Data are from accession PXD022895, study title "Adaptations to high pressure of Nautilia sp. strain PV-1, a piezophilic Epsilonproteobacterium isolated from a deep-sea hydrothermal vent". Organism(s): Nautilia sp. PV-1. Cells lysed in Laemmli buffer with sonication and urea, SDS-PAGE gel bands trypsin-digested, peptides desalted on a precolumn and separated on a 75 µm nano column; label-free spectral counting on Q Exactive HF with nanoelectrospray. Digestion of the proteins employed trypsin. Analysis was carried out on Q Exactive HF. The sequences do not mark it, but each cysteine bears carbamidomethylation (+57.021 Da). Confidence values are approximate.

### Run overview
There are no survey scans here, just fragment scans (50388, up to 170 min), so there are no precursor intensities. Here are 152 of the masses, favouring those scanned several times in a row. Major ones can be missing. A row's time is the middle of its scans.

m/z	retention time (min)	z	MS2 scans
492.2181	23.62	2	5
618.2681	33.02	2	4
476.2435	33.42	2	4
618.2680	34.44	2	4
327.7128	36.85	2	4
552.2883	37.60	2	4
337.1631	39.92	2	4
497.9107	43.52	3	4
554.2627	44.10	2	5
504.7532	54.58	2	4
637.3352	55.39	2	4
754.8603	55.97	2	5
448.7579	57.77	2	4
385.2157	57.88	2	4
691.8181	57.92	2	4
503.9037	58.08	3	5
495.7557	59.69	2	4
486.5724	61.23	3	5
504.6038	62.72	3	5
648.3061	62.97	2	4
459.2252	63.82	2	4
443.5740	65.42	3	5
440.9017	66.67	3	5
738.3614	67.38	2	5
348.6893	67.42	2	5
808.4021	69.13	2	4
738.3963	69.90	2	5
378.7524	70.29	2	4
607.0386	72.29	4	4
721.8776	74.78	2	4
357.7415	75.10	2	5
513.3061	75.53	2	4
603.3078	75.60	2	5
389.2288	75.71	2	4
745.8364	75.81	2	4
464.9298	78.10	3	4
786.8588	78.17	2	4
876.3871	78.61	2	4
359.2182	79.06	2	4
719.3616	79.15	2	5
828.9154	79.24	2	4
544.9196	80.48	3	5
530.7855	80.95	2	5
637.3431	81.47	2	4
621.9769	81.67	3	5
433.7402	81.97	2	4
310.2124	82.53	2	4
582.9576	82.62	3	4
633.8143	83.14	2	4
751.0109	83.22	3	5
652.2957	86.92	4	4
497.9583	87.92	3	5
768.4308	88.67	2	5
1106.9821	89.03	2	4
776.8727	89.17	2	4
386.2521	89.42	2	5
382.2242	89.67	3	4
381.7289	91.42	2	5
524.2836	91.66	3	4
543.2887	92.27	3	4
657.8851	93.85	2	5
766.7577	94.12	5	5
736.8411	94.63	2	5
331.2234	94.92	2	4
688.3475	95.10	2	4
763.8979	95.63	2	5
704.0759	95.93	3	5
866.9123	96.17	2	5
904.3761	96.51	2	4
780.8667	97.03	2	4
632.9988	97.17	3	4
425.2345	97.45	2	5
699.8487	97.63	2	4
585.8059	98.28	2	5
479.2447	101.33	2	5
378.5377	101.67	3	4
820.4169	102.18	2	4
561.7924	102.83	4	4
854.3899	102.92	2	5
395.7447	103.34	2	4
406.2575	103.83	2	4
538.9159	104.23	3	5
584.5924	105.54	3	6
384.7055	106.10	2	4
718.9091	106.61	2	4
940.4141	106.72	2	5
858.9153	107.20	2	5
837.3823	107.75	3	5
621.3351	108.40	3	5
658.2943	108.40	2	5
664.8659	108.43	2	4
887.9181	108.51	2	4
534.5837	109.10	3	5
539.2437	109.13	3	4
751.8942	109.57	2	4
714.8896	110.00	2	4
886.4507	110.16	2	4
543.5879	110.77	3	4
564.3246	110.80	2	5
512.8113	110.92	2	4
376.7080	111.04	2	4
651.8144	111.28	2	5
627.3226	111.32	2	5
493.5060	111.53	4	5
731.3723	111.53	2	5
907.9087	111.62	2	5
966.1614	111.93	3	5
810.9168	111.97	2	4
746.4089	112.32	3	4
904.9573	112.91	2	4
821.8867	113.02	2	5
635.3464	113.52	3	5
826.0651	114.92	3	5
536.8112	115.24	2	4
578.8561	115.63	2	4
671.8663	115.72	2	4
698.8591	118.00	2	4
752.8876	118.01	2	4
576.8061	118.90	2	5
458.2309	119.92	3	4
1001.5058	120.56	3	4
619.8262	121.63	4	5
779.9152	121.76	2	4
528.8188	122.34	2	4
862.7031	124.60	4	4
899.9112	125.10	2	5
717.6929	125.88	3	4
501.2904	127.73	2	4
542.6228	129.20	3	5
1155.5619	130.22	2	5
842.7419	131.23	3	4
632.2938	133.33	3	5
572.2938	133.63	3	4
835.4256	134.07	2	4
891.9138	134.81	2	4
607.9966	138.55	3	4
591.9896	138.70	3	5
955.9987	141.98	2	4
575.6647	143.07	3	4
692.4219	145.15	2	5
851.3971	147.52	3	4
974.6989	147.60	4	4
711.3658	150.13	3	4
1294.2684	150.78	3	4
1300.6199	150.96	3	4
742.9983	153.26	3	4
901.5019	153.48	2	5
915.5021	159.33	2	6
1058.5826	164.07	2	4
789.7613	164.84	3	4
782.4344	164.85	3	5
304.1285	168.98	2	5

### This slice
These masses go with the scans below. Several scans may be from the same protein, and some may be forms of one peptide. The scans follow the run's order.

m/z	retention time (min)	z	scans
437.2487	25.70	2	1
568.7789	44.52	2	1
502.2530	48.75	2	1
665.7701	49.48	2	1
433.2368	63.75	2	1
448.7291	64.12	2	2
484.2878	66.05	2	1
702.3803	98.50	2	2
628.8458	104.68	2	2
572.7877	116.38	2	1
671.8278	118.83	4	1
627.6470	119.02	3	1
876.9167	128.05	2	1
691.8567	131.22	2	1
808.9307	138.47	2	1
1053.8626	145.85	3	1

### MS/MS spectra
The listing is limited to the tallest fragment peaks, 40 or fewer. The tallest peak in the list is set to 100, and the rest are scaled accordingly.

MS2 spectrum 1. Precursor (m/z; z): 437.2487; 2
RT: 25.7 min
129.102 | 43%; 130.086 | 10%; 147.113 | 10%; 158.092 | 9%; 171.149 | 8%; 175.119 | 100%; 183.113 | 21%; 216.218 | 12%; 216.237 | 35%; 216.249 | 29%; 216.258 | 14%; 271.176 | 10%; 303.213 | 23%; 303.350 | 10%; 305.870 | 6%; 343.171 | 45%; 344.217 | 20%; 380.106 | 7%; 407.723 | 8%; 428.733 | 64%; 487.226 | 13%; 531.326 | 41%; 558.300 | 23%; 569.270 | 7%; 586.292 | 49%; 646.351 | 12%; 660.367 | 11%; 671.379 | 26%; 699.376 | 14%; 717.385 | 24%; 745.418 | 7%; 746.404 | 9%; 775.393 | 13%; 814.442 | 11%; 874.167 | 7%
Peaks accounted for: y1 +R (175.119), y5 (531.326), y6 +D (646.351), y7 +A (717.385), b3 +RAD (343.171), b5 +GS (487.226), b6 +V (586.292), b7 +I (699.376), y1-NH3 (158.092), y2-NH3 (271.176), b6-NH3 (569.270), a6 (558.300), a7 (671.379), precursor-NH3++ (428.733)
Leading candidate: RADGSVIR [firm]

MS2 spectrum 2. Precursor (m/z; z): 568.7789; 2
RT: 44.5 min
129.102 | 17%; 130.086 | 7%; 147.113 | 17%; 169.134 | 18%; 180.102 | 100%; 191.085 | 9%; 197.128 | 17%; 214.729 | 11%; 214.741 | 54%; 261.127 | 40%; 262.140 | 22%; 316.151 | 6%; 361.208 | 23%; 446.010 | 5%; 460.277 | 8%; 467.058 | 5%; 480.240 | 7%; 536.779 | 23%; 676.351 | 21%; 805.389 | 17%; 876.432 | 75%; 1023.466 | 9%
Peaks accounted for: y1 +K (147.113), y2 +D (262.140), y3 +V (361.208), y4 +V (460.277), y6 +SE (676.351), y7 +E (805.389), y8 +A (876.432), y9 +M[+15.9949] (1023.466), b2 +LM[+15.9949] (261.127), y1-H2O (129.102), y1-NH3 (130.086), b2-CH4SO (197.128), precursor-CH4SO++ (536.779), internal SEV (316.151)
Leading candidate: LM[+15.9949]AESEVVDK [firm]

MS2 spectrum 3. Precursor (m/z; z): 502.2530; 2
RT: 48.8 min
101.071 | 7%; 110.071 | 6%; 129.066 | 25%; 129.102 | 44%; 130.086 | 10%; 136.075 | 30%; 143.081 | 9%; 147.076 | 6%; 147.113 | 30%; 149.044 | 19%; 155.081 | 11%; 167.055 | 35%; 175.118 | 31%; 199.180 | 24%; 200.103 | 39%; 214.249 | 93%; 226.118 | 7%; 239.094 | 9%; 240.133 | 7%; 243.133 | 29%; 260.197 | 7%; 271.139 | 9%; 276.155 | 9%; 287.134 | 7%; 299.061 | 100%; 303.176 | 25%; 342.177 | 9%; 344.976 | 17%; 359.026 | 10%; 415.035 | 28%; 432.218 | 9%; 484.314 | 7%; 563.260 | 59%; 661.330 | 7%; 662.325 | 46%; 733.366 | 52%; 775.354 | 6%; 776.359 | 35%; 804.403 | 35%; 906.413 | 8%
Peaks accounted for: y1 +R (175.118), y3 +AG (303.176), y4 +E (432.218), y5 +M (563.260), y6 +V (662.325), y7 +A (733.366), y8 +A (804.403), b2 +GA (129.066), b3 +A (200.103), b4 +A (271.139), b5 +A (342.177), a2 (101.071)
Leading candidate: GAAAAVMEAGR [firm]

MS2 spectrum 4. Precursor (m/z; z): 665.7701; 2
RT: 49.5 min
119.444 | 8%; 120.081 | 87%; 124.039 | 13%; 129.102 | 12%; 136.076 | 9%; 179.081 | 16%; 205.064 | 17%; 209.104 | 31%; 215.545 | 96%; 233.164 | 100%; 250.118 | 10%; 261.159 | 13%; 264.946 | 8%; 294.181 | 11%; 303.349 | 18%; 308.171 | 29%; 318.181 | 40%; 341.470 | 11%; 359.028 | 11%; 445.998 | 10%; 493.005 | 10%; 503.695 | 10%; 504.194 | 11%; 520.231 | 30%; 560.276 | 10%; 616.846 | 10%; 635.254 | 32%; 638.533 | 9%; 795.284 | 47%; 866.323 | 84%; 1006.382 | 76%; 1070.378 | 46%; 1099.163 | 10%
Peaks accounted for: y4 (520.231), y5 +D (635.254), y6 +C (795.284), y7 +A (866.323), y9 +GM[+15.9949] (1070.378), b2 +FL (261.159), b3 +G (318.181), y9-CH4SO (1006.382), a2 (233.164), internal GM[+15.9949] (205.064), F immonium (120.081)
Leading candidate: FLGM[+15.9949]ACDCNAR [firm]

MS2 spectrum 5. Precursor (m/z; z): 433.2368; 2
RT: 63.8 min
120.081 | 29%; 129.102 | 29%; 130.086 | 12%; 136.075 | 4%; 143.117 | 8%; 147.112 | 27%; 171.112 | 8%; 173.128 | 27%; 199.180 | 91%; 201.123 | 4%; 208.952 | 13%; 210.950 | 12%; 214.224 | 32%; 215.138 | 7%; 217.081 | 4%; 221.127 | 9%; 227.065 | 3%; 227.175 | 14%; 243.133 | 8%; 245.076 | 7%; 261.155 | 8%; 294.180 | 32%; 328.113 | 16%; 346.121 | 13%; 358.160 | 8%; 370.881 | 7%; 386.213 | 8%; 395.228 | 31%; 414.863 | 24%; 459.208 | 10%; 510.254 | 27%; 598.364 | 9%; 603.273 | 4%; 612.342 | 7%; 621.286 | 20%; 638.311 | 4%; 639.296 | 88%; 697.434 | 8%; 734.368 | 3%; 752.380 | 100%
Peaks accounted for: y1 +K (147.112), y2 +F (294.180), y3 +T (395.228), y4 +D (510.254), y5 +E (639.296), y6 +L (752.380), b2 +IL (227.175), y1-H2O (129.102), y1-NH3 (130.086), y5-H2O (621.286), y6-H2O (734.368), a2 (199.180), internal LE-CO (215.138), internal DT (217.081), internal ED-H2O (227.065), internal LE (243.133), internal ED (245.076), internal EDT-H2O (328.113), internal EDT (346.121), internal LED (358.160), internal LEDT (459.208), F immonium (120.081)
Leading candidate: ILEDTFK [firm]

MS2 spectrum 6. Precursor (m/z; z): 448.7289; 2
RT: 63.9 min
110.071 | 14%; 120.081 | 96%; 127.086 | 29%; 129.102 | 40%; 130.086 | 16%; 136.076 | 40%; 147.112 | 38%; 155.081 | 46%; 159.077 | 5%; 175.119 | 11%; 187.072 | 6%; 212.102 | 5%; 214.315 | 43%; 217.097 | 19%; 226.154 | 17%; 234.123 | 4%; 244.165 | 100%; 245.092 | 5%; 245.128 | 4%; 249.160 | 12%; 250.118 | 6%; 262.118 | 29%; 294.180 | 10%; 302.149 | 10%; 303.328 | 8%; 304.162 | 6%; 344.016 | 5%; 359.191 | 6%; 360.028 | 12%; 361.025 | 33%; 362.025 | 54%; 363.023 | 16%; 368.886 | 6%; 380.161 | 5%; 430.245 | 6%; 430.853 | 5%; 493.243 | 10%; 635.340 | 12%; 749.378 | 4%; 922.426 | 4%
Peaks accounted for: y1 +K (147.112), y2 +P (244.165), y3 +D (359.191), y5 +YI (635.340), y6 +N (749.378), b2 +FN (262.118), y1-H2O (129.102), y1-NH3 (130.086), y2-H2O (226.154), b2-NH3 (245.092), a2 (234.123), F immonium (120.081), Y immonium (136.076)
Leading candidate: FNYIDPK [firm]

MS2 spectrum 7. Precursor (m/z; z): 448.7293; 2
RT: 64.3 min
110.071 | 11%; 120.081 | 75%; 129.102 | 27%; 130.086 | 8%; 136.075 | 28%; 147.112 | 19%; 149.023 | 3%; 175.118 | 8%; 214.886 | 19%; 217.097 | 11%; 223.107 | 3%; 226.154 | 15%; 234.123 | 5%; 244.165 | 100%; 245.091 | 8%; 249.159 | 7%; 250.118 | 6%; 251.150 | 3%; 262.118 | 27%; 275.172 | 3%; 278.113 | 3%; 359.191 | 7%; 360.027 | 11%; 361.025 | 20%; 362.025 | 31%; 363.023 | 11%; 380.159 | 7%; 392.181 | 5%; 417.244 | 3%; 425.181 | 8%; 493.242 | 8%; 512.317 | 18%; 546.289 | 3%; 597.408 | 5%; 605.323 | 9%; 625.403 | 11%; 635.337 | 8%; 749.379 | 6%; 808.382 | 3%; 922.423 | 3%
Same precursor as scan 6 and at about the same time. Shared peaks include scan 6's b2, y1, y2, y3, y5 and y6.
Peaks accounted for: y1 +K (147.112), y2 +P (244.165), y3 +D (359.191), y5 +YI (635.337), y6 +N (749.379), b2 +FN (262.118), b3 +Y (425.181), y1-H2O (129.102), y1-NH3 (130.086), y2-H2O (226.154), b2-NH3 (245.091), a2 (234.123), internal NY-CO (250.118), internal NY (278.113), internal YID (392.181), F immonium (120.081), Y immonium (136.075)
Leading candidate: FNYIDPK [firm]

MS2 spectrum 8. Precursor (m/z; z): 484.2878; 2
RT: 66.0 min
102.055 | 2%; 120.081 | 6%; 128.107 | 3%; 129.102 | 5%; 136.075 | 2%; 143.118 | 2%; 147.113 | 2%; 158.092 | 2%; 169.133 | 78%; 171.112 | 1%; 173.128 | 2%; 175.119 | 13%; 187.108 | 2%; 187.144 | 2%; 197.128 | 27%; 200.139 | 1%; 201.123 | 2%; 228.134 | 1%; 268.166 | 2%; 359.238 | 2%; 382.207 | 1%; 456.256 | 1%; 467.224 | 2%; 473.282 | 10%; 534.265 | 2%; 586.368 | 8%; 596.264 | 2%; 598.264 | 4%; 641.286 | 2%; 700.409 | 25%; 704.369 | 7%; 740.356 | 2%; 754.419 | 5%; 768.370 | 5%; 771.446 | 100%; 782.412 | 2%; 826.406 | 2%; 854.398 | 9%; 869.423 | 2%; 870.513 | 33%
Peaks accounted for: y1 +R (175.119), y3 +AI (359.238), y4 +N (473.282), y5 +L (586.368), y6 +N (700.409), y7 +A (771.446), y8 +V (870.513), b2 +PV (197.128), b3 +A (268.166), b4 +N (382.207), y1-NH3 (158.092), y4-NH3 (456.256), y7-NH3 (754.419), a2 (169.133), internal VA-CO (143.118), internal VA (171.112), internal NL-CO (200.139), internal NL (228.134)
Leading candidate: PVANLNAIR [firm]

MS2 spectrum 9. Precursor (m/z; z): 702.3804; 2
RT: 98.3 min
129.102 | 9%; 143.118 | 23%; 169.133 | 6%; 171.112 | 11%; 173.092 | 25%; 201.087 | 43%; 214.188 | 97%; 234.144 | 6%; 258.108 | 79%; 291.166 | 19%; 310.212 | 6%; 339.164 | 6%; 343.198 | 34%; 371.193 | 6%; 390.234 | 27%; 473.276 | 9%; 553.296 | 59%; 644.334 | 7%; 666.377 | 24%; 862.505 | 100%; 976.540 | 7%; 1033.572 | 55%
Peaks accounted for: y2 +SK (234.144), y3 +G (291.166), y4 +V (390.234), y5 +Y (553.296), y6 +I (666.377), y8 +PV (862.505), y9 +N (976.540), y10 +G (1033.572), b2 +AE (201.087), b3 +G (258.108), b4 +I (371.193), y1-H2O (129.102), a2 (173.092), a4 (343.198), internal GI-CO (143.118), internal GI (171.112), internal PVI (310.212), internal PVIY (473.276)
Leading candidate: AEGIGNPVIYVGSK [firm]

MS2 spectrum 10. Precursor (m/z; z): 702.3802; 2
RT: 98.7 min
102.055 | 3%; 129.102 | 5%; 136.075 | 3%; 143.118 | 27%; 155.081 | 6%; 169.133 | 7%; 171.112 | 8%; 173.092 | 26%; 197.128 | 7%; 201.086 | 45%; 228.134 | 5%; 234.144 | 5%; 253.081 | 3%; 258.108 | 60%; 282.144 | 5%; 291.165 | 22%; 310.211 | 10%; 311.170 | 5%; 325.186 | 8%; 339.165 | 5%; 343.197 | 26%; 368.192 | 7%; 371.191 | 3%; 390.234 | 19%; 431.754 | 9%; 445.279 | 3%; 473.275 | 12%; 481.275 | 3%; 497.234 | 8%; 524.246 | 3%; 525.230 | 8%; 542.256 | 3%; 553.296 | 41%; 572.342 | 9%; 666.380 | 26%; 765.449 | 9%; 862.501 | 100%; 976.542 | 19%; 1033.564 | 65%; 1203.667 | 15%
The same precursor as scan 9 and at about the same time. Shared peaks include scan 9's y2, y3, y4, y5, y6, y8, y9 and y10.
Peaks accounted for: y2 +SK (234.144), y3 +G (291.165), y4 +V (390.234), y5 +Y (553.296), y6 +I (666.380), y7 +V (765.449), y8 +P (862.501), y8++ (431.754), y9 +N (976.542), y10 +G (1033.564), y12 +GI (1203.667), b2 +AE (201.086), b3 +G (258.108), b4 +I (371.191), b6 +GN (542.256), y1-H2O (129.102), b6-H2O (524.246), b6-NH3 (525.230), a2 (173.092), a4 (343.197), internal GI-CO (143.118), internal PV-CO (169.133), internal GI (171.112), internal PV (197.128), internal GIG (228.134), internal PVI (310.211), internal NPV (311.170), internal GNPV (368.192), internal PVIY (473.275), internal PVIYV (572.342), E immonium (102.055), Y immonium (136.075)
Leading candidate: AEGIGNPVIYVGSK [firm]

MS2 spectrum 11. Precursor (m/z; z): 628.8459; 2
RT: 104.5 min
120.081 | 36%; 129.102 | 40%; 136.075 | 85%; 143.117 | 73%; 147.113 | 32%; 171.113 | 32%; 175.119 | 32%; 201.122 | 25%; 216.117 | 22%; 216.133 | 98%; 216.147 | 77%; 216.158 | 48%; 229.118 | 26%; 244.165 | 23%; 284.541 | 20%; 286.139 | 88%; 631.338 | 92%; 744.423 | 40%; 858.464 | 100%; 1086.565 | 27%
Peaks accounted for: y1 +K (147.113), y2 +P (244.165), y6 (631.338), y7 +I (744.423), y8 +N (858.464), y10 +DL (1086.565), b2 +GL (171.113), b3 +D (286.139), y1-H2O (129.102), a2 (143.117), internal LD-CO (201.122), internal LD (229.118)
Leading candidate: GLDLNINVSSPK [firm]

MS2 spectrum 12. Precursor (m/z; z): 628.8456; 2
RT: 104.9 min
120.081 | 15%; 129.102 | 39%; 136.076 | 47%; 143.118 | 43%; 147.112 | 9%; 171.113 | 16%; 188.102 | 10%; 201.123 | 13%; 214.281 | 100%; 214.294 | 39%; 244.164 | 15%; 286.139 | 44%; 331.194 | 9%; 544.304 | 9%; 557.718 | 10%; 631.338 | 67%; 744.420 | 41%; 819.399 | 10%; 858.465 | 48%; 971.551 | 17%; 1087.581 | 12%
The same precursor as scan 11 and at about the same time. Shared peaks include that scan's b2, b3, y1, y2, y6, y7 and y8.
Peaks accounted for: y1 +K (147.112), y2 +P (244.164), y3 +S (331.194), y6 +NVS (631.338), y7 +I (744.420), y8 +N (858.465), y9 +L (971.551), b2 +GL (171.113), b3 +D (286.139), y1-H2O (129.102), a2 (143.118)
Leading candidate: GLDLNINVSSPK [firm]

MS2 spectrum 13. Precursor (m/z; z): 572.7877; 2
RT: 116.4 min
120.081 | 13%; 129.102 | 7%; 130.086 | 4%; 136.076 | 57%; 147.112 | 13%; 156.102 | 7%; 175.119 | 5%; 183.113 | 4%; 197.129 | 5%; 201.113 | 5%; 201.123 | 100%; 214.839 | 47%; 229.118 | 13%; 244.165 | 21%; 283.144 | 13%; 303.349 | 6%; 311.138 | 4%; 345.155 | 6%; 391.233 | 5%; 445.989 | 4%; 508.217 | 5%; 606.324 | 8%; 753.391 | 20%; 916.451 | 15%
Peaks accounted for: y1 +K (147.112), y2 +P (244.165), y3 +F (391.233), y5 +NT (606.324), y6 +F (753.391), y7 +Y (916.451), b2 +DI (229.118), y1-H2O (129.102), y1-NH3 (130.086), a2 (201.123), internal YF-CO (283.144), internal YF (311.138), F immonium (120.081), Y immonium (136.076)
Leading candidate: DIYFNTFPK [firm]

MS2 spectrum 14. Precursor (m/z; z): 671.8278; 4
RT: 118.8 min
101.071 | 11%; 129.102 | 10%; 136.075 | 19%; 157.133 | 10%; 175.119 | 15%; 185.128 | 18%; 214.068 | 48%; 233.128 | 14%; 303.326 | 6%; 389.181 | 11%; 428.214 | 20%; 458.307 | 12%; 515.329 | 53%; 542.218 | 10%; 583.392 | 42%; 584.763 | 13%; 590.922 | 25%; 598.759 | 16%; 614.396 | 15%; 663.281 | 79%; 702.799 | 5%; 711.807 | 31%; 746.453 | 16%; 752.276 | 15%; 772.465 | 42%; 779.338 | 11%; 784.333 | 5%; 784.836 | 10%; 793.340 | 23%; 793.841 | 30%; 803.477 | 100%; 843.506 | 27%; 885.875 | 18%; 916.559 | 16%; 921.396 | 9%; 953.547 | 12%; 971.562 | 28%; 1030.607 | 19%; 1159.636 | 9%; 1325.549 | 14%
Peaks accounted for: y1 +R (175.119), y4 +GIL (458.307), y5 +G (515.329), y6 +V (614.396), y8 +TG (772.465), y9 +A (843.506), y11 +GA (971.562), b6 (752.276), b9++ +PSF (542.218), b10++ +I (598.759), b11 +E (1325.549), b11++ (663.281), b12++ +P (711.807), b13++ +Y (793.340), b15++ +QG (885.875), b15+++ (590.922), b16++ +A (921.396), y11-H2O (953.547), b12-H2O++ (702.799), b13-H2O++ (784.333), internal PYQ (389.181), Q immonium (101.071), Y immonium (136.075), b13-H2O++ isotope (784.836), b13++ isotope (793.841)
Leading candidate: M[+15.9949]ESHNHPSFIEPYQGAATGVGGILR [firm]

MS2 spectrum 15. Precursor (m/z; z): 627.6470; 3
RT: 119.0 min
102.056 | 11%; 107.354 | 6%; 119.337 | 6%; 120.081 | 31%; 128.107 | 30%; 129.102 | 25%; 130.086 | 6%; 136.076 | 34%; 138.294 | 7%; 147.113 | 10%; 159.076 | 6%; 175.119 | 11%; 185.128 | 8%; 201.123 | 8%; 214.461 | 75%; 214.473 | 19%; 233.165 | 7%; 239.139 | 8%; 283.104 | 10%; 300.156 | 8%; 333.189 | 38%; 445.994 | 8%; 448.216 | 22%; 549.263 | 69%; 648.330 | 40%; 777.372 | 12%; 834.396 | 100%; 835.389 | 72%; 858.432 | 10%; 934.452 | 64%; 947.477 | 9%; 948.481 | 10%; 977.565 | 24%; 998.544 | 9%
Peaks accounted for: y1 +R (175.119), y3 +TG (333.189), y4 +D (448.216), y5 +T (549.263), y6 +V (648.330), y7 +E (777.372), y8 +G (834.396), y9 +I (947.477), b7 (835.389), b8 +V (934.452), internal TG (159.076), internal VT (201.123), internal LDA (300.156), E immonium (102.056), Y immonium (136.076), y9 isotope (948.481)
Leading candidate: KYDLDAEVIGEVTDTGR [firm]

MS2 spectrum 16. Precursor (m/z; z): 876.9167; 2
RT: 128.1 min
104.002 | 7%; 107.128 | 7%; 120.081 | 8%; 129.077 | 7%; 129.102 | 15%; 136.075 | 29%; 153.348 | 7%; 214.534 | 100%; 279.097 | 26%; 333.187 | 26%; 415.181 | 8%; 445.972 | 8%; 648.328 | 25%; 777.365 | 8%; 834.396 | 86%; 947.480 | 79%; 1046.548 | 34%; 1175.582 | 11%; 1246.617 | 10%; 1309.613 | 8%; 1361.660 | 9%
Compared with scan 15, this peptide measures about 128.10 Da lighter. The peaks in common include scan 15's y3, y6, y7, y8 and y9.
Peaks accounted for: y3 +TGR (333.187), y6 +VTD (648.328), y7 +E (777.365), y8 +G (834.396), y9 +I (947.480), y10 +V (1046.548), y11 +E (1175.582), y12 +A (1246.617), y13 +D (1361.660), b2 +YD (279.097), internal DLDA (415.181), Y immonium (136.075)
Leading candidate: YDLDAEVIGEVTDTGR [firm]

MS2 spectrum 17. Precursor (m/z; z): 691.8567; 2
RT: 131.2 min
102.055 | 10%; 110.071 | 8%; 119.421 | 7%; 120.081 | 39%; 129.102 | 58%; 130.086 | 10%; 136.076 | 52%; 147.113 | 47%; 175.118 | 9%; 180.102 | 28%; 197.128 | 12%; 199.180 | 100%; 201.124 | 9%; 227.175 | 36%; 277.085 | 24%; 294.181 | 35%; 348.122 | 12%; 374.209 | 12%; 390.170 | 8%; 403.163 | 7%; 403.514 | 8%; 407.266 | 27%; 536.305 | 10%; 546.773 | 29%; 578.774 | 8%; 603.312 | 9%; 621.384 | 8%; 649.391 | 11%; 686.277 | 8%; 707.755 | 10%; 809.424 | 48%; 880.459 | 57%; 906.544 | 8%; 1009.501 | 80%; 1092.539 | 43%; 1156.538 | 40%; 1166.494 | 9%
Peaks accounted for: y1 +K (147.113), y2 +F (294.181), y3 +L (407.266), y4 +E (536.305), y5 +L (649.391), y6 +C (809.424), y7 +A (880.459), y8 +E (1009.501), y9 +M[+15.9949] (1156.538), y9++ (578.774), b2 +LL (227.175), b3 +M[+15.9949] (374.209), y1-H2O (129.102), y1-NH3 (130.086), y9-CH4SO (1092.539), y9-CH4SO++ (546.773), a2 (199.180), internal M[+15.9949]E (277.085), internal M[+15.9949]EA (348.122), internal LM[+15.9949]E (390.170), internal CLE (403.163), E immonium (102.055), F immonium (120.081)
Leading candidate: LLM[+15.9949]EACLELFK [firm]

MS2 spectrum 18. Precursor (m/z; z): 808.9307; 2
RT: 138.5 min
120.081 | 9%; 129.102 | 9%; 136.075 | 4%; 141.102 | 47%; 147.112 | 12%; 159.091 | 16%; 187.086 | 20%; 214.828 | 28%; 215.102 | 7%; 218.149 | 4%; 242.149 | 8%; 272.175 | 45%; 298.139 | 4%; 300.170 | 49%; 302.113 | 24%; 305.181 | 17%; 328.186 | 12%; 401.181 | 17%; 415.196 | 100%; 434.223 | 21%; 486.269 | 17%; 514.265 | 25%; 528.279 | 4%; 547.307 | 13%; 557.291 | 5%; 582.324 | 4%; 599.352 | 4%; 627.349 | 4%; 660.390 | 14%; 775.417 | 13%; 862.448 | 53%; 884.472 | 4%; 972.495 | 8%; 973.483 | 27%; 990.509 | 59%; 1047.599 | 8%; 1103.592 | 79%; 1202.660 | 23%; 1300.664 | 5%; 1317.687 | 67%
Peaks accounted for: y1 +K (147.112), y2 +A (218.149), y3 +S (305.181), y4 +E (434.223), y5 +I (547.307), y6 +L (660.390), y7 +N[+0.9840] (775.417), y8 +S (862.448), y9 +Q (990.509), y10 +L (1103.592), y11 +V (1202.660), y12 +D (1317.687), b2 +LW (300.170), b3 +D (415.196), b4 +V (514.265), b5 +L (627.349), y1-H2O (129.102), y9-H2O (972.495), y9-NH3 (973.483), y12-NH3 (1300.664), a2 (272.175), a4 (486.269), a5 (599.352), internal DV (215.102), internal LQ (242.149), internal WD (302.113), internal DVL (328.186), internal WDV (401.181), W immonium (159.091)
Leading candidate: LWDVLQSN[+0.9840]LIESAK [firm]

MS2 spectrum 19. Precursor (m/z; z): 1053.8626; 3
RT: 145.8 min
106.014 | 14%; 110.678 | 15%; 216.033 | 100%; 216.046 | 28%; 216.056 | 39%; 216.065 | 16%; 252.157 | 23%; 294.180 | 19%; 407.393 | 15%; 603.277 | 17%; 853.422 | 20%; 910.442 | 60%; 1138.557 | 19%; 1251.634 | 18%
Peaks accounted for: y2 +FK (294.180), y8 (853.422), y9 +G (910.442), y11 +DI (1138.557), y12 +I (1251.634), b6 (603.277)
Leading candidate: GFPTEAPWVIQGPGENAGVIDIGGNM[+15.9949]AAVFK isolated at M+1 [tentative]

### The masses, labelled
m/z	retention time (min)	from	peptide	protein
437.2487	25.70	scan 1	RADGSVIR	purL
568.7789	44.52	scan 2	LM[+15.9949]AESEVVDK	purL
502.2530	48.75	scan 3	GAAAAVMEAGR	purL
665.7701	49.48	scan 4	FLGM[+15.9949]ACDCNAR	purL
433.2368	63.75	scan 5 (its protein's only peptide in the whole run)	ILEDTFK	Uncharacterized protein (B9L9F5) (rests on one peptide)
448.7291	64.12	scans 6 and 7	FNYIDPK	purL
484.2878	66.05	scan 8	PVANLNAIR	purL
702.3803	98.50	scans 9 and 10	AEGIGNPVIYVGSK	purL
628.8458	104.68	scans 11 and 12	GLDLNINVSSPK	purL
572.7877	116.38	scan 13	DIYFNTFPK	purL
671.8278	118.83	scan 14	M[+15.9949]ESHNHPSFIEPYQGAATGVGGILR	purL
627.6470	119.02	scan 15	KYDLDAEVIGEVTDTGR	purL
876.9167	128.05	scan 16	YDLDAEVIGEVTDTGR	purL
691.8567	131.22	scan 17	LLM[+15.9949]EACLELFK	purL
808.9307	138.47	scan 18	LWDVLQSN[+0.9840]LIESAK	purL
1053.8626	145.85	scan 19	GFPTEAPWVIQGPGENAGVIDIGGNM[+15.9949]AAVFK isolated at M+1 (uncertain)	purL, if the peptide is right

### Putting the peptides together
- Scans 1, 2, 3, 4, 6, 7, 8, 9, 10, 11, 12, 13, 14, 15, 16, 17 and 18: 14 peptides of Phosphoribosylformylglycinamidine synthase subunit PurL (purL, B9L956, Nautilia profundicola). These scans cover residues 93-117, 126-134, 205-218, 255-265, 341-357, 412-421, 441-448, 455-472, 474-484, 613-626, 647-658 and 716-724 of its 731 residues. Scan 19 may belong here too.